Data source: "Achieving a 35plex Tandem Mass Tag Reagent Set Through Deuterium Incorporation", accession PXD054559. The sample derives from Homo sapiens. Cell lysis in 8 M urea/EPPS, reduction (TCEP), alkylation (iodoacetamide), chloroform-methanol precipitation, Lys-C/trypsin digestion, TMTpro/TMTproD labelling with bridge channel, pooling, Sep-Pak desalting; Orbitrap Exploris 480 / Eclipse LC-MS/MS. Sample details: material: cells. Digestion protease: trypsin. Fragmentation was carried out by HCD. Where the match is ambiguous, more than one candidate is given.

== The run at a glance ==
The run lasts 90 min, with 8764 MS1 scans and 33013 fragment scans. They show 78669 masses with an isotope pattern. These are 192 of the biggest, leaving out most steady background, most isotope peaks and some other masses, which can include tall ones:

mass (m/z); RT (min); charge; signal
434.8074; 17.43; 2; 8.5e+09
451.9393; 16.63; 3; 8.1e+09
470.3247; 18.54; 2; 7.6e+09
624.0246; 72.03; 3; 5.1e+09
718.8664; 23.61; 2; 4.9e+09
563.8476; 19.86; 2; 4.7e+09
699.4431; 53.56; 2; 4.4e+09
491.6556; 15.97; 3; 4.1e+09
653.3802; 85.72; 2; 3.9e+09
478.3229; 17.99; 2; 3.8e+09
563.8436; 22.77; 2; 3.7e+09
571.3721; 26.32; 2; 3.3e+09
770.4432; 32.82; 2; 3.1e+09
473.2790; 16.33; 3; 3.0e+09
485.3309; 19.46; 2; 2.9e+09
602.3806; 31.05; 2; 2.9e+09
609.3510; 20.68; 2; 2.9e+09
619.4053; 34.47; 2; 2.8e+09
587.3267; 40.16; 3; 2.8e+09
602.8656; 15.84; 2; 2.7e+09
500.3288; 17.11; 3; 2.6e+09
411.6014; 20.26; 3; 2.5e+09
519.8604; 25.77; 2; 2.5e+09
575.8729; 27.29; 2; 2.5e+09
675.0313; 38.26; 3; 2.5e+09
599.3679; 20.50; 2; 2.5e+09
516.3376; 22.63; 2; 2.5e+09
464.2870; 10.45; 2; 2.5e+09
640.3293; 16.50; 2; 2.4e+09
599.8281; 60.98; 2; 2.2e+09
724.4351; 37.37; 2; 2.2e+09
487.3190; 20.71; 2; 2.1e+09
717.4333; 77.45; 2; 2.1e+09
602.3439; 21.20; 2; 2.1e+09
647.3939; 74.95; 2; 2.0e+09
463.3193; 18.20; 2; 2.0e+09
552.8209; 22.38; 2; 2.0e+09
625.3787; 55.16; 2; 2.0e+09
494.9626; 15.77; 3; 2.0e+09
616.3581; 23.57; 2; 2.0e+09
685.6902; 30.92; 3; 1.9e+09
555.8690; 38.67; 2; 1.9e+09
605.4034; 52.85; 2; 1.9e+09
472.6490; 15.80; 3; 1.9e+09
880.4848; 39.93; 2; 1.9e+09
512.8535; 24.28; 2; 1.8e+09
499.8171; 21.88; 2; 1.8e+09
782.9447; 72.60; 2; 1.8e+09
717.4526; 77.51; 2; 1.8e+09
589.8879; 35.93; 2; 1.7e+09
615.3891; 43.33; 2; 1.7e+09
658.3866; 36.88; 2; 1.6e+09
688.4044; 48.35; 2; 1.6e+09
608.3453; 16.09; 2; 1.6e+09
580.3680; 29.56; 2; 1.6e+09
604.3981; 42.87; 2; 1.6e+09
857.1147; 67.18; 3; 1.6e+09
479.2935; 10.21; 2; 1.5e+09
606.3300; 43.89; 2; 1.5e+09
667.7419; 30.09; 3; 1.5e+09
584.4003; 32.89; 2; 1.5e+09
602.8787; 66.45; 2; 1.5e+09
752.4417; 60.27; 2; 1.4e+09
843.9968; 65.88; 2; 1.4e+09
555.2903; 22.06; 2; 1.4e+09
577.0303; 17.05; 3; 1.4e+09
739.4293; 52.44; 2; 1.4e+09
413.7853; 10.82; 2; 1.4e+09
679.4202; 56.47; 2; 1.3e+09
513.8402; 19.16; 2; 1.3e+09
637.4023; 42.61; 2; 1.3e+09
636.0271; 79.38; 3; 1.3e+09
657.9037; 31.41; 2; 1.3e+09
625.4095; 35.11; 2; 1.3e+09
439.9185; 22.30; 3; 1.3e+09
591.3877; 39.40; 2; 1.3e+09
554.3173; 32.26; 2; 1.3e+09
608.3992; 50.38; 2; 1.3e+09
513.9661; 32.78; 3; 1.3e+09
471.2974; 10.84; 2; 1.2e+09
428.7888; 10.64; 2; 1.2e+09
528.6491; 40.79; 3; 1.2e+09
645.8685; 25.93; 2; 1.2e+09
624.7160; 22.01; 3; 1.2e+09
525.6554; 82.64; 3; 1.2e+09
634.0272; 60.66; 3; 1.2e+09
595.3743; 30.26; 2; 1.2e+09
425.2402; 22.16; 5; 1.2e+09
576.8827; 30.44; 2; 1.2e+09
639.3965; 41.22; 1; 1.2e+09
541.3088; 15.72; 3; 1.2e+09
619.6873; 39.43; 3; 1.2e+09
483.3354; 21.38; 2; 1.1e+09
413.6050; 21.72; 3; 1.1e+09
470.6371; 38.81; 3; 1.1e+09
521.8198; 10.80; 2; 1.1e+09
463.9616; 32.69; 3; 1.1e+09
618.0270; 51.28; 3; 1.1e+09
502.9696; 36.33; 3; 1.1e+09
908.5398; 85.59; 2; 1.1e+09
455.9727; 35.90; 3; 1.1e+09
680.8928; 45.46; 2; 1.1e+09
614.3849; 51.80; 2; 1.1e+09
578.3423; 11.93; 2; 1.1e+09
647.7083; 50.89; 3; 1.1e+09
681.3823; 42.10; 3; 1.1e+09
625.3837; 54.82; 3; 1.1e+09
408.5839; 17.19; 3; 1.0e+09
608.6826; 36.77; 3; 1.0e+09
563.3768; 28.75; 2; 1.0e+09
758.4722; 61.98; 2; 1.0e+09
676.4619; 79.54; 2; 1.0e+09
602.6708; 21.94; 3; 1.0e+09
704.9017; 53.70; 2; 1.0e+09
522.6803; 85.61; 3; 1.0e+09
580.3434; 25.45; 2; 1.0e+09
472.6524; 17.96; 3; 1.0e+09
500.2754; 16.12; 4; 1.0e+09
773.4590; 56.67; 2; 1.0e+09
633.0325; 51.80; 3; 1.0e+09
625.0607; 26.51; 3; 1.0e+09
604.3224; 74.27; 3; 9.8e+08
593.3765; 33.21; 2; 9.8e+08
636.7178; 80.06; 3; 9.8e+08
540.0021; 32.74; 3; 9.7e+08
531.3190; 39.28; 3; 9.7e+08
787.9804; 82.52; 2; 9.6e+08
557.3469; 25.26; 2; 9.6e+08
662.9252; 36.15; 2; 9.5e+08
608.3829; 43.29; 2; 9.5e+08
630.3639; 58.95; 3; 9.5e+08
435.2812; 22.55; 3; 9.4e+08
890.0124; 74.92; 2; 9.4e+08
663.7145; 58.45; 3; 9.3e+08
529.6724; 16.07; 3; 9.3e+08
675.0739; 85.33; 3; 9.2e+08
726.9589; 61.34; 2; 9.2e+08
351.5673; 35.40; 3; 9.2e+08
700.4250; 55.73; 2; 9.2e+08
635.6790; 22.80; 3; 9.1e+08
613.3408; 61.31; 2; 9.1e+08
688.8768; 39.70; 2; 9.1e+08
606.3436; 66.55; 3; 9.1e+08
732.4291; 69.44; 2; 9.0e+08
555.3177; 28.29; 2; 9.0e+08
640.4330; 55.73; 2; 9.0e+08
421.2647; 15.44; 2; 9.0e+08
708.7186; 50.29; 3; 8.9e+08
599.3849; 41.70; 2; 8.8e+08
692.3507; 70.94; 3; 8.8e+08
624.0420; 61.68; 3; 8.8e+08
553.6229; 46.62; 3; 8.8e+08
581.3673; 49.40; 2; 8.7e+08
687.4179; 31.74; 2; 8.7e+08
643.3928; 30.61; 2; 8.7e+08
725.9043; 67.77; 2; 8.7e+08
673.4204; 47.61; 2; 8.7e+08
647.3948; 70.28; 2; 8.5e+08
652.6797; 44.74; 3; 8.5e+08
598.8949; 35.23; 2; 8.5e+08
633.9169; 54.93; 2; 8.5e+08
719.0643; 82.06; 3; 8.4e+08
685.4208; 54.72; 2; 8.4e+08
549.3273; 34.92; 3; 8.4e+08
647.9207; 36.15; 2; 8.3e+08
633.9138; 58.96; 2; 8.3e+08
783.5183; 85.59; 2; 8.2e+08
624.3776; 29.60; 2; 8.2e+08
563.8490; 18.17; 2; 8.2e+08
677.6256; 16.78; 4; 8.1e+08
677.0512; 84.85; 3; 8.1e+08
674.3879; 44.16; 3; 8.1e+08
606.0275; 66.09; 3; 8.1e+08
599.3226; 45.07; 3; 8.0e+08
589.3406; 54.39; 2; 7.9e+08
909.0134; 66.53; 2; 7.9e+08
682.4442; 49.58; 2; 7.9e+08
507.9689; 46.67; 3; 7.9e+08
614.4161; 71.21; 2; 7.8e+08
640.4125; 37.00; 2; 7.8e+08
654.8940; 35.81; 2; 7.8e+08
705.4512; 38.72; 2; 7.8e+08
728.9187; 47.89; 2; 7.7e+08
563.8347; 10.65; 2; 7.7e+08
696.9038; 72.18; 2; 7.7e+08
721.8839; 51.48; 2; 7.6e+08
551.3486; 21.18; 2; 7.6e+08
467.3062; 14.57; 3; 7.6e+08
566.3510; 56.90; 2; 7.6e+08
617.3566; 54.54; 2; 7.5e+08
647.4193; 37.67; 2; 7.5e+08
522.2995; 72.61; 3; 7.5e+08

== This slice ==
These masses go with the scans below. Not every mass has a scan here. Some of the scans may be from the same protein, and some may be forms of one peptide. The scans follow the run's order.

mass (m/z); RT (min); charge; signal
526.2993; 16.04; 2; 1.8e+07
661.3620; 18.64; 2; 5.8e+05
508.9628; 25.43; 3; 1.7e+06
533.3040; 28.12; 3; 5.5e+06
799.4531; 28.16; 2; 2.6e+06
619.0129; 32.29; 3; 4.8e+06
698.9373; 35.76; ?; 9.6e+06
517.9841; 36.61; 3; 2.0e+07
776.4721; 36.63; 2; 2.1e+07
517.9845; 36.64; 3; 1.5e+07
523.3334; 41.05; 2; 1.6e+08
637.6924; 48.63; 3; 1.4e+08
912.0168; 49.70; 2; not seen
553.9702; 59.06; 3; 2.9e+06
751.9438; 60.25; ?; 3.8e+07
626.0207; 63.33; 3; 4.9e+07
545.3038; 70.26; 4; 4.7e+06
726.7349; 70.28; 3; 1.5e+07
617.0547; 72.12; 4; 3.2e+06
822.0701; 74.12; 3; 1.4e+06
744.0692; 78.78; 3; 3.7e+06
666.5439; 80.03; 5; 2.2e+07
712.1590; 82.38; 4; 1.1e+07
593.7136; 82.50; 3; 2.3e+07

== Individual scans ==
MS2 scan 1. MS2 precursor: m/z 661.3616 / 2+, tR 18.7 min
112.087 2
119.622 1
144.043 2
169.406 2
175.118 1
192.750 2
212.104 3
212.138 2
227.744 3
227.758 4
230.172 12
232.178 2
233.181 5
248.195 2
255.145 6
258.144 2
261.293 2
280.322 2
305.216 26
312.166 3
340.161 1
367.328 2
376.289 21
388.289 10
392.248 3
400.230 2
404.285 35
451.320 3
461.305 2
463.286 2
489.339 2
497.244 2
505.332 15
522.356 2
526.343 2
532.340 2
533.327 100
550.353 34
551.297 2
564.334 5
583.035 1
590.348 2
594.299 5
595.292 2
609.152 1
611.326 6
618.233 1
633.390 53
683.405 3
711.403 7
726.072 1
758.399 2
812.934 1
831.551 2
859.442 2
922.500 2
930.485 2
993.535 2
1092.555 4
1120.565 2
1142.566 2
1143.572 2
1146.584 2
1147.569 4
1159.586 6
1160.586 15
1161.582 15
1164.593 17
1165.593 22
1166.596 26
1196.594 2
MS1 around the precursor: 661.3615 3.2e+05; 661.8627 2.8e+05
Peaks accounted for: 175.12 y1; 400.23 y4; 611.33 y6; 758.40 y7; 859.44 y8; 930.49 y9; 392.25 b1; 463.29 b2; 564.33 b3; 711.40 b4; 922.50 b6; 993.54 b7; 255.15 y2-NH3; 312.17 y3-NH3; 497.24 y5-NH3; 594.30 y6-NH3; 683.41 a4; 112.09 immonium R-NH3; 305.22 cleaved tag
ID: [+304.2071]-SATFPNAGPR - very likely
Source protein: Ras-specific guanine nucleotide-releasing factor RalGPS2 (RALGPS2, Q86X27)

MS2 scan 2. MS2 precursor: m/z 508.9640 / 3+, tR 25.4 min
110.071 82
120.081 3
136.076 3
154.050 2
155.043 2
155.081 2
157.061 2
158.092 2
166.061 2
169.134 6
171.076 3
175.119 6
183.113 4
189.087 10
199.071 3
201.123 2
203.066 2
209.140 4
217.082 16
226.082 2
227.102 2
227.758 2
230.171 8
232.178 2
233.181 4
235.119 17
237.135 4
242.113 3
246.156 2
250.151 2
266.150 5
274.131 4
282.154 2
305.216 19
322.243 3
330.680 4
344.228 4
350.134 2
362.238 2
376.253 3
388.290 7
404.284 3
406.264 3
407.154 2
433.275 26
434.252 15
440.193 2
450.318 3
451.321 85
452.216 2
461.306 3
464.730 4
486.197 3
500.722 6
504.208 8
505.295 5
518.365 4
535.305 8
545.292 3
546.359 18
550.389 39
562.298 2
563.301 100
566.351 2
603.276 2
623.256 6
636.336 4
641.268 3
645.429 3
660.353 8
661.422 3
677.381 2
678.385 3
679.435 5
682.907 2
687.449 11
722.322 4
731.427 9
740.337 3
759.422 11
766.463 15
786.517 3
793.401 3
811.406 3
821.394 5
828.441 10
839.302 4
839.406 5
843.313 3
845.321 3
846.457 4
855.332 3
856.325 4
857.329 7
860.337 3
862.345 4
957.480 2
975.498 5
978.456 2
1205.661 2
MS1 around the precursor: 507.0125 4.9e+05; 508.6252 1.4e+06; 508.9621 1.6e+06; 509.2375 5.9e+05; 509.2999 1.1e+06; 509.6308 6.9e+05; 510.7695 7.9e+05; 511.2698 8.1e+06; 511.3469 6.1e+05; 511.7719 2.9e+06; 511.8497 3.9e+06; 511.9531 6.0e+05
Peaks accounted for: 451.32 y1; 550.39 y2; 679.44 y3; 766.46 y4; 433.28 y5++; 563.30 b2; 660.35 b3; 759.42 b4; 846.46 b5; 975.50 b6; 661.42 y3-H2O; 545.29 b2-H2O; 828.44 b5-H2O; 957.48 b6-H2O; 406.26 a1; 535.31 a2; 731.43 a4; 189.09 int. SE-CO; 199.07 int. SE-H2O; 217.08 int. SE; 227.10 int. EP; 305.22 cleaved tag
ID: [+304.2071]-EEPVSEVK[+304.2071] - near certain
Source protein: Formin-binding protein 4 (FNBP4, Q8N3X1)

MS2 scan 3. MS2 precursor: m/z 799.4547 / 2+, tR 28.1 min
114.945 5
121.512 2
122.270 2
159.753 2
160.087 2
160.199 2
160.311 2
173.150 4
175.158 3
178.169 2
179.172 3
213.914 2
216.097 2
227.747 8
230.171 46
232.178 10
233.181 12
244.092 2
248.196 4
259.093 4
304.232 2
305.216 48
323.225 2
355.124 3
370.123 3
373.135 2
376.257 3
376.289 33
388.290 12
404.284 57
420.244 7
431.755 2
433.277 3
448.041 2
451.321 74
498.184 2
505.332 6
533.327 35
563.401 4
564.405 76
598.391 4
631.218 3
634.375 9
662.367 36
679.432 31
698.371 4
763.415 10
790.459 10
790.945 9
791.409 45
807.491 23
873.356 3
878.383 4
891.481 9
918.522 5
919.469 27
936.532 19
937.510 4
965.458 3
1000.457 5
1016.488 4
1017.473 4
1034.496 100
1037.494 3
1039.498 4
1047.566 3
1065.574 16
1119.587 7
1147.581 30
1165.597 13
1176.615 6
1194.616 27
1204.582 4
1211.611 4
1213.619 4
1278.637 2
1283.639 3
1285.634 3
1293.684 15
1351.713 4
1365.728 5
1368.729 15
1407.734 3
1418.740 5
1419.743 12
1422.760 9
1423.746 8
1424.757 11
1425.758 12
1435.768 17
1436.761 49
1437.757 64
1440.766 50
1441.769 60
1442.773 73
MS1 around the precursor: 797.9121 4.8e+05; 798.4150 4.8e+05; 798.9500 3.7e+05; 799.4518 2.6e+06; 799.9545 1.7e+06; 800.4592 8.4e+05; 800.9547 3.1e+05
Peaks accounted for: 451.32 y1; 564.41 y2; 679.43 y3; 807.49 y4; 936.53 y5; 1065.57 y6; 1194.62 y7; 404.28 b1; 533.33 b2; 662.37 b3; 791.41 b4; 919.47 b5; 1034.50 b6; 1147.58 b7; 918.52 y5-H2O; 1047.57 y6-H2O; 1176.62 y7-H2O; 1016.49 b6-H2O; 1017.47 b6-NH3; 376.29 a1; 505.33 a2; 634.38 a3; 763.42 a4; 1119.59 a7; 790.95 parent-NH3++; 216.10 int. QD-CO; 244.09 int. QD; 259.09 int. EE; 355.12 int. EQD-H2O; 373.14 int. EQD; 305.22 cleaved tag
ID: [+304.2071]-VEEEQDLK[+304.2071] - near certain
Source protein: Formin-binding protein 4 (FNBP4, Q8N3X1)

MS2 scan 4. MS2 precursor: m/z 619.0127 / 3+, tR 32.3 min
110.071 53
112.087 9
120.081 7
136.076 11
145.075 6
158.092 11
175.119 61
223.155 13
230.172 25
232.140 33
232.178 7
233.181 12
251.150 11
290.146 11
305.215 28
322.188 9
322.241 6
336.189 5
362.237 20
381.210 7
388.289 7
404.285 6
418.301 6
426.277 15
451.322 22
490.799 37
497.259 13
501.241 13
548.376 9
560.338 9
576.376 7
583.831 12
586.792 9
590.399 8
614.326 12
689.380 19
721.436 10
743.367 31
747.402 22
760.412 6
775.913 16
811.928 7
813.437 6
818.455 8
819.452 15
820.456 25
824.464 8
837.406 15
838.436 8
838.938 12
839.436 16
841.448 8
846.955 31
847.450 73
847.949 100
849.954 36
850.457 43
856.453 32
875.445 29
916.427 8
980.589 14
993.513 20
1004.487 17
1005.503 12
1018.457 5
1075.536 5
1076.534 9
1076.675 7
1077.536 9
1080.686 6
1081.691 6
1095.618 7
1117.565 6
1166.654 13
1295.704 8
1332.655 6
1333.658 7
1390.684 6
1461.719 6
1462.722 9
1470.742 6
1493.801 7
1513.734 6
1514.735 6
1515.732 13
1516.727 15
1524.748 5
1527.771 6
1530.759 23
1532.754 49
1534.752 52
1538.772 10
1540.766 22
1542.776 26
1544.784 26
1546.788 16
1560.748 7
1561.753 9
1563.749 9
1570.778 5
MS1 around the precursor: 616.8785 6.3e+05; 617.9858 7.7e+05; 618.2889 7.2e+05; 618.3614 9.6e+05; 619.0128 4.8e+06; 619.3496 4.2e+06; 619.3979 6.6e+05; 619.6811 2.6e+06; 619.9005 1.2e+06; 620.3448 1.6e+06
Peaks accounted for: 175.12 y1; 426.28 y4++; 980.59 y5; 490.80 y5++; 1095.62 y6; 1166.65 y7; 583.83 y7++; 1295.70 y8; 1493.80 y10; 747.40 y10++; 362.24 b1; 560.34 b3; 689.38 b4; 760.41 b5; 875.45 b6; 1004.49 b7; 1117.57 b8; 158.09 y1-NH3; 590.40 y2-NH3; 721.44 y3-NH3; 847.45 a6; 112.09 immonium R-NH3; 305.22 cleaved tag
ID: [+304.2071]-GPTEADELMK[+304.2071]R - near certain
Source protein: Glucose-6-phosphate 1-dehydrogenase (G6PD, P11413)

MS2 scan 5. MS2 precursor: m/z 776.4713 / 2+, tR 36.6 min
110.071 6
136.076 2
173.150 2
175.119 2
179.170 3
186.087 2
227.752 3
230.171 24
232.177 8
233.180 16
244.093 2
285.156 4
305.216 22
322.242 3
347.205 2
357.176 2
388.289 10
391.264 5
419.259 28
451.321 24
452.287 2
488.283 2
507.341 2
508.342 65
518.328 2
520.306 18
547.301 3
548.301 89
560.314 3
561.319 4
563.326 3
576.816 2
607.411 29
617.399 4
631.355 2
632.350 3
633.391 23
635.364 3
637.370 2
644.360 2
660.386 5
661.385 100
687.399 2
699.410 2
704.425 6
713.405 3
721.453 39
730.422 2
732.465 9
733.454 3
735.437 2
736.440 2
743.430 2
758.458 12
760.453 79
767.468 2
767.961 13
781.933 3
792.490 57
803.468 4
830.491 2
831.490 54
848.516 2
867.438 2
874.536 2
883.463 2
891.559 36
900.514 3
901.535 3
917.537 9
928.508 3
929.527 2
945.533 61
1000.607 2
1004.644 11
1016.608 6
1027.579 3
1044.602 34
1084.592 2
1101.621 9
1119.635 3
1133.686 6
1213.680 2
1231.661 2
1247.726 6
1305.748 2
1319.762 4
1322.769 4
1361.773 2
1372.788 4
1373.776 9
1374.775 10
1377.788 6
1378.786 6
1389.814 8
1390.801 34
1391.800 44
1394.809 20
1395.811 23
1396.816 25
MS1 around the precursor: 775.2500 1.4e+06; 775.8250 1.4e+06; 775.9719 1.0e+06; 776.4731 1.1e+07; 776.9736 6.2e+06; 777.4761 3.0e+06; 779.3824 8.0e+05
Peaks accounted for: 451.32 y1; 508.34 y2; 607.41 y3; 721.45 y4; 792.49 y5; 891.56 y6; 1004.64 y7; 1133.69 y8; 419.26 b1; 548.30 b2; 661.39 b3; 760.45 b4; 831.49 b5; 945.53 b6; 1044.60 b7; 1101.62 b8; 704.43 y4-NH3; 874.54 y6-NH3; 644.36 b3-NH3; 743.43 b4-NH3; 928.51 b6-NH3; 1027.58 b7-NH3; 1084.59 b8-NH3; 391.26 a1; 520.31 a2; 633.39 a3; 917.54 a6; 1016.61 a7; 767.47 parent-H2O++; 767.96 parent-NH3++; 186.09 int. AN; 285.16 int. VAN; 305.22 cleaved tag
ID: [+304.2071]-NEIVANVGK[+304.2071] - near certain
Source protein: Leucine-rich repeat flightless-interacting protein 1 (LRRFIP1, Q32MZ4)

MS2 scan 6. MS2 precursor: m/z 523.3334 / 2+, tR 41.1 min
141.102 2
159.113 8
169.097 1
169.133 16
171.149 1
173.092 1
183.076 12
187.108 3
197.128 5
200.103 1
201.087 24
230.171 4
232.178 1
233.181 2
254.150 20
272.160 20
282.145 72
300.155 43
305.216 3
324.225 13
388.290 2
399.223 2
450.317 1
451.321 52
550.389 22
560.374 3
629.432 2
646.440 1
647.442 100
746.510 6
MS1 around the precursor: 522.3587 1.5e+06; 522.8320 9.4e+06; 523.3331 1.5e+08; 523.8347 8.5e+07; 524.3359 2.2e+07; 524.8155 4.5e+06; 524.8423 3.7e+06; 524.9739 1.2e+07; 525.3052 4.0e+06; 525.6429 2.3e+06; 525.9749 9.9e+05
Peaks accounted for: 451.32 y1; 550.39 y2; 647.44 y3; 746.51 y4; 201.09 b2; 300.16 b3; 399.22 b4; 629.43 y3-H2O; 183.08 b2-H2O; 282.15 b3-H2O; 173.09 a2; 272.16 a3; 159.11 int. SV-CO; 169.10 int. SV-H2O; 169.13 int. VP-CO; 187.11 int. SV; 197.13 int. VP; 305.22 cleaved tag
ID: [+42.0106]-ASVVPVK[+304.2071] - near certain
Source protein: Isoform 2 of ATP synthase F(0) complex subunit f, mitochondrial (ATP5MF, P56134-2)

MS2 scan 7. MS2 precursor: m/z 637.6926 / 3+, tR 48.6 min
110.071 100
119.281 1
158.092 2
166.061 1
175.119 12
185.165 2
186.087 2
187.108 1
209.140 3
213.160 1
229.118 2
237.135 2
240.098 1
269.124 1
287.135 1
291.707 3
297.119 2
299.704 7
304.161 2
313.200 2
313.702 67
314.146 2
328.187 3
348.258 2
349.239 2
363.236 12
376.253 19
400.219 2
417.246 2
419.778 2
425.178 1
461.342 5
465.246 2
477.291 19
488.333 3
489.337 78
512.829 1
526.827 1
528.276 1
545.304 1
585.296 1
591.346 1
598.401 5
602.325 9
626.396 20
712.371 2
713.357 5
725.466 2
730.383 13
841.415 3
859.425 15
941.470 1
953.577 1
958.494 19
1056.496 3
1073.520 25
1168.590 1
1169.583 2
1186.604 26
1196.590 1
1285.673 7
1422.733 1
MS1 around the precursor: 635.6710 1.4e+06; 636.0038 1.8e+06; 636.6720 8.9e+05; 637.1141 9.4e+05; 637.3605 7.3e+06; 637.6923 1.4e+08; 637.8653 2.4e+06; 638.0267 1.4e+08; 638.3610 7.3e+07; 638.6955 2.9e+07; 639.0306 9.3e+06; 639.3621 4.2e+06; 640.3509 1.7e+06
Peaks accounted for: 175.12 y1; 304.16 y2; 417.25 y3; 545.30 y4; 602.33 y5; 730.38 y6; 859.43 y7; 958.49 y8; 1073.52 y9; 1186.60 y10; 1285.67 y11; 1422.73 y12; 376.25 b1; 489.34 b2; 626.40 b3; 313.70 b3++; 725.47 b4; 363.24 b4++; 419.78 b5++; 953.58 b6; 477.29 b6++; 526.83 b7++; 591.35 b8++; 158.09 y1-NH3; 287.14 y2-NH3; 400.22 y3-NH3; 528.28 y4-NH3; 585.30 y5-NH3; 712.37 y6-H2O; 713.36 y6-NH3; 841.42 y7-H2O; 941.47 y8-NH3; 1056.50 y9-NH3; 1168.59 y10-H2O; 1169.58 y10-NH3; 348.26 a1; 461.34 a2; 598.40 a3; 185.17 int. VL-CO; 186.09 int. QG; 209.14 int. HV-CO; 213.16 int. VL; 229.12 int. LD; 237.14 int. HV; 314.15 int. QGQ; 328.19 int. VLD; 465.25 int. HVLD; 110.07 immonium H
ID: [+304.2071]-AIHVLDVEQGQLER - near certain
Source protein: WD repeat-containing protein 55 (WDR55, Q9H6Y2)

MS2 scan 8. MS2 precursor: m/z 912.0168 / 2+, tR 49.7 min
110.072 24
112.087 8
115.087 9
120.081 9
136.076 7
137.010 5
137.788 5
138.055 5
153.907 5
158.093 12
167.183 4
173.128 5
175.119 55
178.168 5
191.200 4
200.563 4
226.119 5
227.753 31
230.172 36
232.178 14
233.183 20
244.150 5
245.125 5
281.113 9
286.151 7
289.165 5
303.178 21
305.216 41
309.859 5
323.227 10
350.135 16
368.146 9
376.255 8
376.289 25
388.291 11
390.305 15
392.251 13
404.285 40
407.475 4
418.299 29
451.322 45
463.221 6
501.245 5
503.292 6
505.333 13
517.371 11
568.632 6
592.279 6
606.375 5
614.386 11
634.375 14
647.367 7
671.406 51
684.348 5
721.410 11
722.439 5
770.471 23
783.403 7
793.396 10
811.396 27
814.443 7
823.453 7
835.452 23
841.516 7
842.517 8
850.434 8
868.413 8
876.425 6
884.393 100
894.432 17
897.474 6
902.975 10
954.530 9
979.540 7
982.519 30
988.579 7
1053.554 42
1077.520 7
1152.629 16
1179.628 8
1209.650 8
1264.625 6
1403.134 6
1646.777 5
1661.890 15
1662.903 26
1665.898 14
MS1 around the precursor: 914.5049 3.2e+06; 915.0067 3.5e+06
Peaks accounted for: 451.32 y1; 614.39 y2; 671.41 y3; 770.47 y4; 841.52 y5; 988.58 y6; 404.29 b1; 505.33 b2; 634.38 b3; 721.41 b4; 835.45 b5; 982.52 b6; 1053.55 b7; 1152.63 b8; 1209.65 b9; 376.29 a1; 606.38 a3; 954.53 a6; 120.08 immonium F; 136.08 immonium Y; 305.22 cleaved tag; 842.52 y5 13C
ID: [+304.2071]-VTQ[+0.9840]SNFAVGYK[+304.2071] - near certain
Source protein: Non-selective voltage-gated ion channel VDAC1 (VDAC1, P21796)

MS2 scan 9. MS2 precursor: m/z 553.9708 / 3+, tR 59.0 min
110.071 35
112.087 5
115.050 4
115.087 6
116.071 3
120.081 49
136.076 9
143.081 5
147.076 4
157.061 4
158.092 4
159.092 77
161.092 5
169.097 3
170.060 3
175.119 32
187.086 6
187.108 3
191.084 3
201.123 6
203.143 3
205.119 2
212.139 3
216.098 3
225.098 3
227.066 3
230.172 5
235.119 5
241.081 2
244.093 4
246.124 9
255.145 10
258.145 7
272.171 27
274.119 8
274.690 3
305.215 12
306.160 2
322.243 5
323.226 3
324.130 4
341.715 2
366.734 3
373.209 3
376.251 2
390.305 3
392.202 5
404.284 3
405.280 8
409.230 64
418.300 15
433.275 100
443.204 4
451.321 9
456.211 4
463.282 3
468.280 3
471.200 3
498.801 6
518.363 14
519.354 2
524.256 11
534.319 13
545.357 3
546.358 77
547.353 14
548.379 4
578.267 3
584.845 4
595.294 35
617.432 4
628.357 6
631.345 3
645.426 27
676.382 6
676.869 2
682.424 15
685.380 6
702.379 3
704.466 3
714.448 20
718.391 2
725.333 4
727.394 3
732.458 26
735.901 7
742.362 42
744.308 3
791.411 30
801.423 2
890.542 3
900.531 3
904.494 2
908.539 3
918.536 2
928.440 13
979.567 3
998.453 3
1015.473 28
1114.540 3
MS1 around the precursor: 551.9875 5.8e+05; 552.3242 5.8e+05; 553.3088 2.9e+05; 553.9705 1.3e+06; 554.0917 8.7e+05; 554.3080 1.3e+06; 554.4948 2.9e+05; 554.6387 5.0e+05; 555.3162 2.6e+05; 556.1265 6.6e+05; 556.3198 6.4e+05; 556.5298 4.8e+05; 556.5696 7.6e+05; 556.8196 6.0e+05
Peaks accounted for: 175.12 y1; 272.17 y2; 409.23 y3; 205.12 y3++; 524.26 y4; 595.29 y5; 742.36 y6; 928.44 y7; 1015.47 y8; 1114.54 y9; 433.28 b1; 546.36 b2; 645.43 b3; 732.46 b4; 918.54 b5; 158.09 y1-NH3; 255.15 y2-NH3; 392.20 y3-NH3; 578.27 y5-NH3; 725.33 y6-NH3; 456.21 y7-NH3++; 998.45 y8-NH3; 714.45 b4-H2O; 900.53 b5-H2O; 405.28 a1; 518.36 a2; 617.43 a3; 704.47 a4; 890.54 a5; 169.10 int. VS-H2O; 187.11 int. VS; 235.12 int. HP; 246.12 int. SW-CO; 274.12 int. SW; 324.13 int. ADH; 471.20 int. FADH; 110.07 immonium H; 112.09 immonium R-NH3; 120.08 immonium F; 159.09 immonium W; 305.22 cleaved tag
ID: [+304.2071]-QIVSWFADHPR - near certain
Source protein: Cysteine protease ATG4D (ATG4D, Q86TL0)

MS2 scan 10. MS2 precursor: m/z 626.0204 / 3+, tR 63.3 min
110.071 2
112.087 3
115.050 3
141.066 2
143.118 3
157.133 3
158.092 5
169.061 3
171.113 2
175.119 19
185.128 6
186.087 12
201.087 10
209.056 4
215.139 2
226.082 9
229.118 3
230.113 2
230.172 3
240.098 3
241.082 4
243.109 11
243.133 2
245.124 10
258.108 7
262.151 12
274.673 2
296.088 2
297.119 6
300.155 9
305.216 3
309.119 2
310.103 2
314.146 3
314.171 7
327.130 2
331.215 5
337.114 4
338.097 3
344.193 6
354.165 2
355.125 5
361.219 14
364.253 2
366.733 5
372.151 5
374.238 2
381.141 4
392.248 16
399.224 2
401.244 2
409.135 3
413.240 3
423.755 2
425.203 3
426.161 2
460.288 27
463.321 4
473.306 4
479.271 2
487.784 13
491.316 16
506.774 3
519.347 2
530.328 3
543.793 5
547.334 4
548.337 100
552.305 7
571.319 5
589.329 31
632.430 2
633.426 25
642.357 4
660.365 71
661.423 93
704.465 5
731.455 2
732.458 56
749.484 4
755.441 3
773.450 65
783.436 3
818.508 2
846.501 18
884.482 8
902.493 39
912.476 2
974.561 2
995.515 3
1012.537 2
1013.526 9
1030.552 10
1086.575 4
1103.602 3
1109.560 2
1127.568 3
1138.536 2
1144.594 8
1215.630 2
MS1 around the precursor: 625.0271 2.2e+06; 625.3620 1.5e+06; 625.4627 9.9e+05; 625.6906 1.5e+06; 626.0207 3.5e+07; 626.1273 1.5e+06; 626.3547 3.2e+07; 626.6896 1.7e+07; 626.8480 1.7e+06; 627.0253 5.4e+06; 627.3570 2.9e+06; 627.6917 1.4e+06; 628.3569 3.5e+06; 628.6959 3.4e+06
Peaks accounted for: 175.12 y1; 262.15 y2; 361.22 y3; 460.29 y4; 589.33 y5; 660.37 y6; 773.45 y7; 902.49 y8; 1030.55 y9; 1144.59 y10; 1215.63 y11; 392.25 b1; 491.32 b2; 548.34 b3; 661.42 b4; 732.46 b5; 846.50 b6; 974.56 b7; 1103.60 b8; 158.09 y1-NH3; 245.12 y2-NH3; 344.19 y3-NH3; 571.32 y5-H2O; 642.36 y6-H2O; 755.44 y7-H2O; 884.48 y8-H2O; 1012.54 y9-H2O; 1013.53 y9-NH3; 506.77 y9-H2O++; 1127.57 y10-NH3; 473.31 b2-H2O; 530.33 b3-H2O; 1086.58 b8-NH3; 364.25 a1; 463.32 a2; 633.43 a4; 704.47 a5; 818.51 a6; 143.12 int. GL-CO; 157.13 int. LA-CO; 171.11 int. GL; 185.13 int. LA; 186.09 int. AN; 201.09 int. AE; 215.14 int. EL-CO; 229.12 int. EV; 230.11 int. QE-CO; 240.10 int. QE-H2O; 243.11 int. NQ; 243.13 int. EL; 258.11 int. QE; 300.16 int. AEV; 314.15 int. ANQ; 314.17 int. ELA; 372.15 int. NQE; 399.22 int. AEVV; 413.24 int. LAEV; 112.09 immonium R-NH3; 305.22 cleaved tag
ID: [+304.2071]-SVGLANQELAEVVSR - near certain
Source protein: Arginase-2, mitochondrial (ARG2, P78540)

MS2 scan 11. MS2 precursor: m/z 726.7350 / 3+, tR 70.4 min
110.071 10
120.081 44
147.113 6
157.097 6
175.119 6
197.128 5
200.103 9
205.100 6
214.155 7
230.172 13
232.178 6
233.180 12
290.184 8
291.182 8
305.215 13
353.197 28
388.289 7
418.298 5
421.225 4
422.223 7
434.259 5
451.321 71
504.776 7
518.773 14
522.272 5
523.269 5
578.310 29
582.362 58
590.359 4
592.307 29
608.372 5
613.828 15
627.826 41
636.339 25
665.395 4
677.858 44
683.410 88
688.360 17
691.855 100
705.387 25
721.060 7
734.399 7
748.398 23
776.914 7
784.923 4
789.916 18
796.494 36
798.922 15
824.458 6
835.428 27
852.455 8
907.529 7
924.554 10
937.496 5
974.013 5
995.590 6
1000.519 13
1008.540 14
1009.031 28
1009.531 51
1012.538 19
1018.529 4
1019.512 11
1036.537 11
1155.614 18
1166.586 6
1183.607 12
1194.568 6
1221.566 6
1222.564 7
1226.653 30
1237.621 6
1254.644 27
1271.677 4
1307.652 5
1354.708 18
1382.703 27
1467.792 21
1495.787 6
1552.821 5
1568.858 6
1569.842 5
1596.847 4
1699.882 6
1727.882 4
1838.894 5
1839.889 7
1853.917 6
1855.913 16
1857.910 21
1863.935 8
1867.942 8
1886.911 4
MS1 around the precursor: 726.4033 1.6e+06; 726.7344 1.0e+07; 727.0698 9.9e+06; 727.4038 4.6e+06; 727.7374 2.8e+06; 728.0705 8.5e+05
Peaks accounted for: 451.32 y1; 582.36 y2; 683.41 y3; 796.49 y4; 924.55 y5; 995.59 y6; 434.26 b1; 590.36 b2; 705.39 b3; 353.20 b3++; 852.46 b4; 1036.54 b6; 518.77 b6++; 1183.61 b7; 592.31 b7++; 1254.64 b8; 627.83 b8++; 1382.70 b9; 691.86 b9++; 1495.79 b10; 748.40 b10++; 1596.85 b11; 798.92 b11++; 1727.88 b12; 665.40 y3-H2O; 907.53 y5-NH3; 688.36 b3-NH3; 835.43 b4-NH3; 1018.53 b6-H2O; 1019.51 b6-NH3; 1166.59 b7-NH3; 1237.62 b8-NH3; 789.92 b11-H2O++; 824.46 a4; 1008.54 a6; 1155.61 a7; 1226.65 a8; 1354.71 a9; 1467.79 a10; 1699.88 a12; 721.06 parent-NH3+++; 200.10 int. AQ; 120.08 immonium F; 305.22 cleaved tag
ID: [+304.2071]-ERDFPSFAQLTMK[+304.2071] - near certain
Source protein: Diphosphomevalonate decarboxylase (MVD, P53602)

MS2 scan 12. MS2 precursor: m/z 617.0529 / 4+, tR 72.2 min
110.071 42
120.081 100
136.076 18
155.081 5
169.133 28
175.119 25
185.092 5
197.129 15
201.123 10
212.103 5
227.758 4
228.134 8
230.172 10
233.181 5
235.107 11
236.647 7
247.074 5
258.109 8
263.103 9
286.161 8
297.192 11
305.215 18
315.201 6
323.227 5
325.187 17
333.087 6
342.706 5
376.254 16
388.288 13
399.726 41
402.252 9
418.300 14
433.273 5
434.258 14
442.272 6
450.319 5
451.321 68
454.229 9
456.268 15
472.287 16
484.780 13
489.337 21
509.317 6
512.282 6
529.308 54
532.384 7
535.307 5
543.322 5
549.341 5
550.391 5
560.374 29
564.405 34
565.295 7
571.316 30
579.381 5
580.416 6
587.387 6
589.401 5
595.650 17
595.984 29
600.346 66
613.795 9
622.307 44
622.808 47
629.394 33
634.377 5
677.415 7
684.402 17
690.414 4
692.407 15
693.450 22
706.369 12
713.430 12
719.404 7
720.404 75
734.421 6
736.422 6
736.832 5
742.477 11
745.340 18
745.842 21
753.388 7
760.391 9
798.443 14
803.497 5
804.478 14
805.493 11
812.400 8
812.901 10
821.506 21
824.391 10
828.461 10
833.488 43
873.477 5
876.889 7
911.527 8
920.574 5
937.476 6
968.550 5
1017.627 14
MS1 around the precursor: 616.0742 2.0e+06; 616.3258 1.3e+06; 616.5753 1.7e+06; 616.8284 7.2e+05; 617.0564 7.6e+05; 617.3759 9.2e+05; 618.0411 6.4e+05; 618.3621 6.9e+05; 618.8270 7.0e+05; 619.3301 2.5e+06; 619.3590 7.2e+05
Peaks accounted for: 175.12 y1; 472.29 y4; 236.65 y4++; 529.31 y5; 600.35 y6; 713.43 y7; 828.46 y8; 434.26 b1; 571.32 b2; 286.16 b2++; 684.40 b3; 342.71 b3++; 798.44 b4; 399.73 b4++; 911.53 b5; 456.27 b5++; 968.55 b6; 484.78 b6++; 622.31 b8++; 745.34 b10++; 228.13 y4-NH3++; 512.28 y5-NH3; 613.80 b8-NH3++; 736.83 b10-NH3++; 543.32 a2; 333.09 int. GC[+57.0215]D; 110.07 immonium H; 120.08 immonium F; 305.22 cleaved tag; 622.81 b8++ 13C; 745.84 b10++ 13C
ID: [+304.2071]-EHINLGC[+57.0215]DMDFDIAGPSIR as its M+1 isotope - near certain
Source protein: Non-selective voltage-gated ion channel VDAC1 (VDAC1, P21796)

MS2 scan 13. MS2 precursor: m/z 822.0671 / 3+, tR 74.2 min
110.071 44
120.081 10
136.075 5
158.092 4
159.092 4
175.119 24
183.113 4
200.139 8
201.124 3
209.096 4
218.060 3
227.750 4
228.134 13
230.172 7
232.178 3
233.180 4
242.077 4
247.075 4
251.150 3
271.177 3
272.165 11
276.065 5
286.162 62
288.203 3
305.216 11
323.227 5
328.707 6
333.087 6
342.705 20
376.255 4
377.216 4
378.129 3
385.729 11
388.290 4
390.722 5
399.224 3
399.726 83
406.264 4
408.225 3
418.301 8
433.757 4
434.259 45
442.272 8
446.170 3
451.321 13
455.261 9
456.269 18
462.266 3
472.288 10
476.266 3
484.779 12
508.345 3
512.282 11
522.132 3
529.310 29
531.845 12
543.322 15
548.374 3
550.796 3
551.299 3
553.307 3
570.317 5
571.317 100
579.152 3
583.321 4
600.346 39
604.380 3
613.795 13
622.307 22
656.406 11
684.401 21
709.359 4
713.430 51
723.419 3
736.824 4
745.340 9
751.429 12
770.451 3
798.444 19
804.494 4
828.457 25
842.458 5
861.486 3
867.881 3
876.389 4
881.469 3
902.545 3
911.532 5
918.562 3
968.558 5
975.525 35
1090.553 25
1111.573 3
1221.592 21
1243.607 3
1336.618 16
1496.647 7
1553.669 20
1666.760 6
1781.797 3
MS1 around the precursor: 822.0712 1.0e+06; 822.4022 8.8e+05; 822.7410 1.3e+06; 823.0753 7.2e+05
Peaks accounted for: 175.12 y1; 288.20 y2; 472.29 y4; 529.31 y5; 600.35 y6; 713.43 y7; 828.46 y8; 975.53 y9; 1090.55 y10; 1221.59 y11; 1336.62 y12; 1496.65 y13; 1553.67 y14; 1666.76 y15; 434.26 b1; 571.32 b2; 286.16 b2++; 684.40 b3; 342.71 b3++; 798.44 b4; 399.73 b4++; 911.53 b5; 456.27 b5++; 968.56 b6; 484.78 b6++; 1243.61 b8; 622.31 b8++; 745.34 b10++; 876.39 b12++; 158.09 y1-NH3; 271.18 y2-NH3; 455.26 y4-NH3; 228.13 y4-NH3++; 512.28 y5-NH3; 583.32 y6-NH3; 553.31 b2-H2O; 390.72 b4-H2O++; 476.27 b6-NH3++; 613.80 b8-NH3++; 736.82 b10-NH3++; 867.88 b12-NH3++; 406.26 a1; 543.32 a2; 656.41 a3; 770.45 a4; 183.11 int. SI-H2O; 201.12 int. SI; 218.06 int. GC[+57.0215]; 247.08 int. DM; 251.15 int. HI; 276.07 int. C[+57.0215]D; 333.09 int. GC[+57.0215]D; 378.13 int. DFD; 446.17 int. LGC[+57.0215]D; 522.13 int. C[+57.0215]DMD; 110.07 immonium H; 120.08 immonium F; 305.22 cleaved tag
ID: [+304.2071]-EHINLGC[+57.0215]DMDFDIAGPSIR - near certain
Source protein: Non-selective voltage-gated ion channel VDAC1 (VDAC1, P21796)

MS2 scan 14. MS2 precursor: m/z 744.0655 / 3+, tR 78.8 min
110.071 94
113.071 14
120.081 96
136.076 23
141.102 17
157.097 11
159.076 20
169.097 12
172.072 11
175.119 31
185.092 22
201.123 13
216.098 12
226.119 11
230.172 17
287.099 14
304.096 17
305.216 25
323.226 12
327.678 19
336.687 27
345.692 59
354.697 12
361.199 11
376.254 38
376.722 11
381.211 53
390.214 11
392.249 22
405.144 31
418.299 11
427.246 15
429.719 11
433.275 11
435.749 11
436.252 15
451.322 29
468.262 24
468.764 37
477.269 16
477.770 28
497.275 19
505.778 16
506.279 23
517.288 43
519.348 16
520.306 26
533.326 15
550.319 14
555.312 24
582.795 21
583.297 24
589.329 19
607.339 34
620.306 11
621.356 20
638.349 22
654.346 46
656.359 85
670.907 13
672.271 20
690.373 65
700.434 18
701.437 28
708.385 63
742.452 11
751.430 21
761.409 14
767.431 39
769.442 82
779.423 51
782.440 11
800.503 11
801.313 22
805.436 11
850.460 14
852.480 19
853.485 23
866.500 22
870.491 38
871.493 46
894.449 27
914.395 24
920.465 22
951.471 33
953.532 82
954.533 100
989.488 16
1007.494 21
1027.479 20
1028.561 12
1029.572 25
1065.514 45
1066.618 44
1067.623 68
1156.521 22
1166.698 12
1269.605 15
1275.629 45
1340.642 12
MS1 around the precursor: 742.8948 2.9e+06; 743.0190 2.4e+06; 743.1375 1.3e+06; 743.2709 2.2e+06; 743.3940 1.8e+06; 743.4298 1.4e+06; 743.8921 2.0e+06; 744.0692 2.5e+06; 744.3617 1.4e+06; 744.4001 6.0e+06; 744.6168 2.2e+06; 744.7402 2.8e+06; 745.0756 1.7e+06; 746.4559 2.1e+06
Peaks accounted for: 175.12 y1; 361.20 y2; 517.29 y4; 654.35 y5; 327.68 y5++; 767.43 y6; 866.50 y7; 953.53 y8; 477.27 y8++; 1066.62 y9; 376.25 b1; 433.28 b2; 520.31 b3; 607.34 b4; 708.39 b5; 779.42 b6; 894.45 b7; 951.47 b8; 1065.51 b9; 468.26 y8-H2O++; 589.33 b4-H2O; 690.37 b5-H2O; 761.41 b6-H2O; 751.43 a6; 287.10 int. DGN; 110.07 immonium H; 305.22 cleaved tag
ID: [+304.2071]-AGSSTADGNVLSVLHGVWR - very likely
Source protein: Mitochondrial S-adenosylmethionine carrier protein (SLC25A26, Q70HW3)

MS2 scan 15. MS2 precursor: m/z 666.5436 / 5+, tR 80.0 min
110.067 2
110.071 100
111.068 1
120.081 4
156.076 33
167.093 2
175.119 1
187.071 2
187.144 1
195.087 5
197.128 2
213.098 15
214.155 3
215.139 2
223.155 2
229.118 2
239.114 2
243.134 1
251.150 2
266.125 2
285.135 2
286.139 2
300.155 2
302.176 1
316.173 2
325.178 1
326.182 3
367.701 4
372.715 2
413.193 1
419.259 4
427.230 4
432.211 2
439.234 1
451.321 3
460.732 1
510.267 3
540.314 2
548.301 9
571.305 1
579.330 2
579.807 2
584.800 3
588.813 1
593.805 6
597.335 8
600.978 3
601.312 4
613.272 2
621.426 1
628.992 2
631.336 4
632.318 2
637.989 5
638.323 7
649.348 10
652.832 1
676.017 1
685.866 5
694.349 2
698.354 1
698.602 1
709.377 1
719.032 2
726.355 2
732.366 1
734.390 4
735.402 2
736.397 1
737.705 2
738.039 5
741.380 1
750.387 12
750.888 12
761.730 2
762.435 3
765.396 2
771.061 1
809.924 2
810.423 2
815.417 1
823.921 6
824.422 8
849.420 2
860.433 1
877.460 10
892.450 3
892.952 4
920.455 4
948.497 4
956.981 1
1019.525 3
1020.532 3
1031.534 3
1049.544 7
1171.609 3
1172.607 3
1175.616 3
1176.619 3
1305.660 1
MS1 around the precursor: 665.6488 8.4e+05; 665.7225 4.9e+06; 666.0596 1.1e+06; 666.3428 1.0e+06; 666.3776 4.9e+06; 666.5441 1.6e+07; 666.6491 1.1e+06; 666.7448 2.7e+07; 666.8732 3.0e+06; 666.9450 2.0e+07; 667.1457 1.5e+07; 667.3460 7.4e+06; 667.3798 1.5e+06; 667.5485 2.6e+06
Peaks accounted for: 156.08 y1; 213.10 y2; 326.18 y3; 427.23 y4; 540.31 y5; 597.34 y6; 734.39 y7; 367.70 y7++; 849.42 y8; 920.46 y9; 460.73 y9++; 1019.53 y10; 510.27 y10++; 1175.62 y12; 652.83 y13++; 709.38 y14++; 419.26 b1; 548.30 b2; 649.35 b3; 762.44 b4; 877.46 b5; 948.50 b6; 1049.54 b7; 593.81 b8++; 685.87 b10++; 750.39 b11++; 823.92 b12++; 892.45 b13++; 637.99 b14+++; 737.71 b17+++; 195.09 y2-H2O; 579.33 y6-H2O; 631.34 b3-H2O; 632.32 b3-NH3; 860.43 b5-NH3; 1031.53 b7-H2O; 584.80 b8-H2O++; 741.38 b11-H2O++; 187.07 int. DA; 187.14 int. TL-CO; 197.13 int. TL-H2O; 215.14 int. TL; 223.16 int. HL-CO; 229.12 int. LD; 239.11 int. TH; 243.13 int. IE; 251.15 int. HL; 266.13 int. HQ; 285.14 int. FH; 286.14 int. EGV; 300.16 int. LDA; 413.19 int. FHQ; 110.07 immonium H; 120.08 immonium F; 638.32 b14+++ 13C; 738.04 b17+++ 13C; 750.89 b11++ 13C; 824.42 b12++ 13C; 892.95 b13++ 13C; 1020.53 y10 13C; 1176.62 y12 13C
ID: [+304.2071]-NETLDATHLAEFHQIEGVVADHGLTLGH - near certain
Source protein: Phenylalanine--tRNA ligase alpha subunit (FARSA, Q9Y285)

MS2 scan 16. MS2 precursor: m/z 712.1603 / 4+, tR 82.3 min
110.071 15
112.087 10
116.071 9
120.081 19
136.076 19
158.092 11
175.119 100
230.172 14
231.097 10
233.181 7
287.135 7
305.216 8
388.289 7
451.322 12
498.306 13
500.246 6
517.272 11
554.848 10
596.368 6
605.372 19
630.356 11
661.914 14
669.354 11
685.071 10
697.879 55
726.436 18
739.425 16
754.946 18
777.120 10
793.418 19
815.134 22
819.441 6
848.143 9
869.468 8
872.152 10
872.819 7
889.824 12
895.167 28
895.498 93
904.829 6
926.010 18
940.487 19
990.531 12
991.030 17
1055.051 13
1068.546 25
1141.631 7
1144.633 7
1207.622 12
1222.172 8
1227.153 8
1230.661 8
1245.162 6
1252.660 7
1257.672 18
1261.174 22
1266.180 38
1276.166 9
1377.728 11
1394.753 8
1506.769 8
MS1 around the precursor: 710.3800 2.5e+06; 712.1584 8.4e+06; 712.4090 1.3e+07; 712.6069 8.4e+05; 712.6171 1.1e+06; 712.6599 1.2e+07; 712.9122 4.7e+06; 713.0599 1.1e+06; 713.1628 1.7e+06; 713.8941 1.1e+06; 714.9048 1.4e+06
Peaks accounted for: 175.12 y1; 517.27 y4; 630.36 y5; 793.42 y6; 940.49 y7; 1068.55 y8; 1394.75 y11; 697.88 y11++; 869.47 y14++; 926.01 y15++; 990.53 y16++; 1055.05 y17++; 498.31 b3++; 554.85 b4++; 605.37 b5++; 661.91 b6++; 726.44 b7++; 754.95 b8++; 685.07 b12+++; 739.43 b13+++; 777.12 b14+++; 815.13 b15+++; 158.09 y1-NH3; 287.14 y2-NH3; 500.25 y4-NH3; 1207.62 y9-NH3; 1377.73 y11-NH3; 1506.77 y12-NH3; 596.37 b5-H2O++; 112.09 immonium R-NH3; 120.08 immonium F; 136.08 immonium Y; 305.22 cleaved tag; 991.03 y16++ 13C
ID: [+304.2071]-K[+304.2071]EELTLEGIRQFYINVER - near certain
Source protein: Eukaryotic initiation factor 4A-I (EIF4A1, P60842)

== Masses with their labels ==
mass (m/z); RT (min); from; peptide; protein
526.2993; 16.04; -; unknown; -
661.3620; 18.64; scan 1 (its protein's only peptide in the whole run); [+304.2071]-SATFPNAGPR; RALGPS2 (rests on one peptide)
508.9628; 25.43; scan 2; [+304.2071]-EEPVSEVK[+304.2071]; FNBP4
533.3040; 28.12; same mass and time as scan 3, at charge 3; [+304.2071]-VEEEQDLK[+304.2071]; FNBP4
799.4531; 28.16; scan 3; [+304.2071]-VEEEQDLK[+304.2071]; FNBP4
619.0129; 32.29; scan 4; [+304.2071]-GPTEADELMK[+304.2071]R; G6PD
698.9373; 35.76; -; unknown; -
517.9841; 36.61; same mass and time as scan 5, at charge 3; [+304.2071]-NEIVANVGK[+304.2071]; LRRFIP1
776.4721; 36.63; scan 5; [+304.2071]-NEIVANVGK[+304.2071]; LRRFIP1
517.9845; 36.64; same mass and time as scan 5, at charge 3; [+304.2071]-NEIVANVGK[+304.2071]; LRRFIP1
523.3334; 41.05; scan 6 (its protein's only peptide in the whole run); [+42.0106]-ASVVPVK[+304.2071]; ATP5MF (rests on one peptide)
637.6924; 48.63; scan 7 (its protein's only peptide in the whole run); [+304.2071]-AIHVLDVEQGQLER; WDR55 (rests on one peptide)
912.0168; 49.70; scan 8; [+304.2071]-VTQ[+0.9840]SNFAVGYK[+304.2071]; VDAC1
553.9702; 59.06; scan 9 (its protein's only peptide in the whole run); [+304.2071]-QIVSWFADHPR; ATG4D (rests on one peptide)
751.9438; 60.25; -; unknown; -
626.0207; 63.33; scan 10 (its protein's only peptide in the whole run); [+304.2071]-SVGLANQELAEVVSR; ARG2 (rests on one peptide)
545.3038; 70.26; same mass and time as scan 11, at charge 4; [+304.2071]-ERDFPSFAQLTMK[+304.2071]; MVD
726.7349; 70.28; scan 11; [+304.2071]-ERDFPSFAQLTMK[+304.2071]; MVD
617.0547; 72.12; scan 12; [+304.2071]-EHINLGC[+57.0215]DMDFDIAGPSIR as its M+1 isotope; VDAC1
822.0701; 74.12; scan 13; [+304.2071]-EHINLGC[+57.0215]DMDFDIAGPSIR; VDAC1
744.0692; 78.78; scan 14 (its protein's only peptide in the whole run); [+304.2071]-AGSSTADGNVLSVLHGVWR; SLC25A26 (rests on one peptide)
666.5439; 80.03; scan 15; [+304.2071]-NETLDATHLAEFHQIEGVVADHGLTLGH; FARSA
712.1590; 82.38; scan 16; [+304.2071]-K[+304.2071]EELTLEGIRQFYINVER; EIF4A1
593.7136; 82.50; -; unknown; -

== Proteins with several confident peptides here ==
- Scans 2 and 3: 2 peptides of Formin-binding protein 4 (FNBP4, Q8N3X1). These scans cover residues 349-356 and 520-527 of its 1017 residues.
- Scans 8, 12 and 13: 2 peptides of Non-selective voltage-gated ion channel VDAC1 (VDAC1, P21796). These scans cover residues 121-139 and 164-174 of its 283 residues.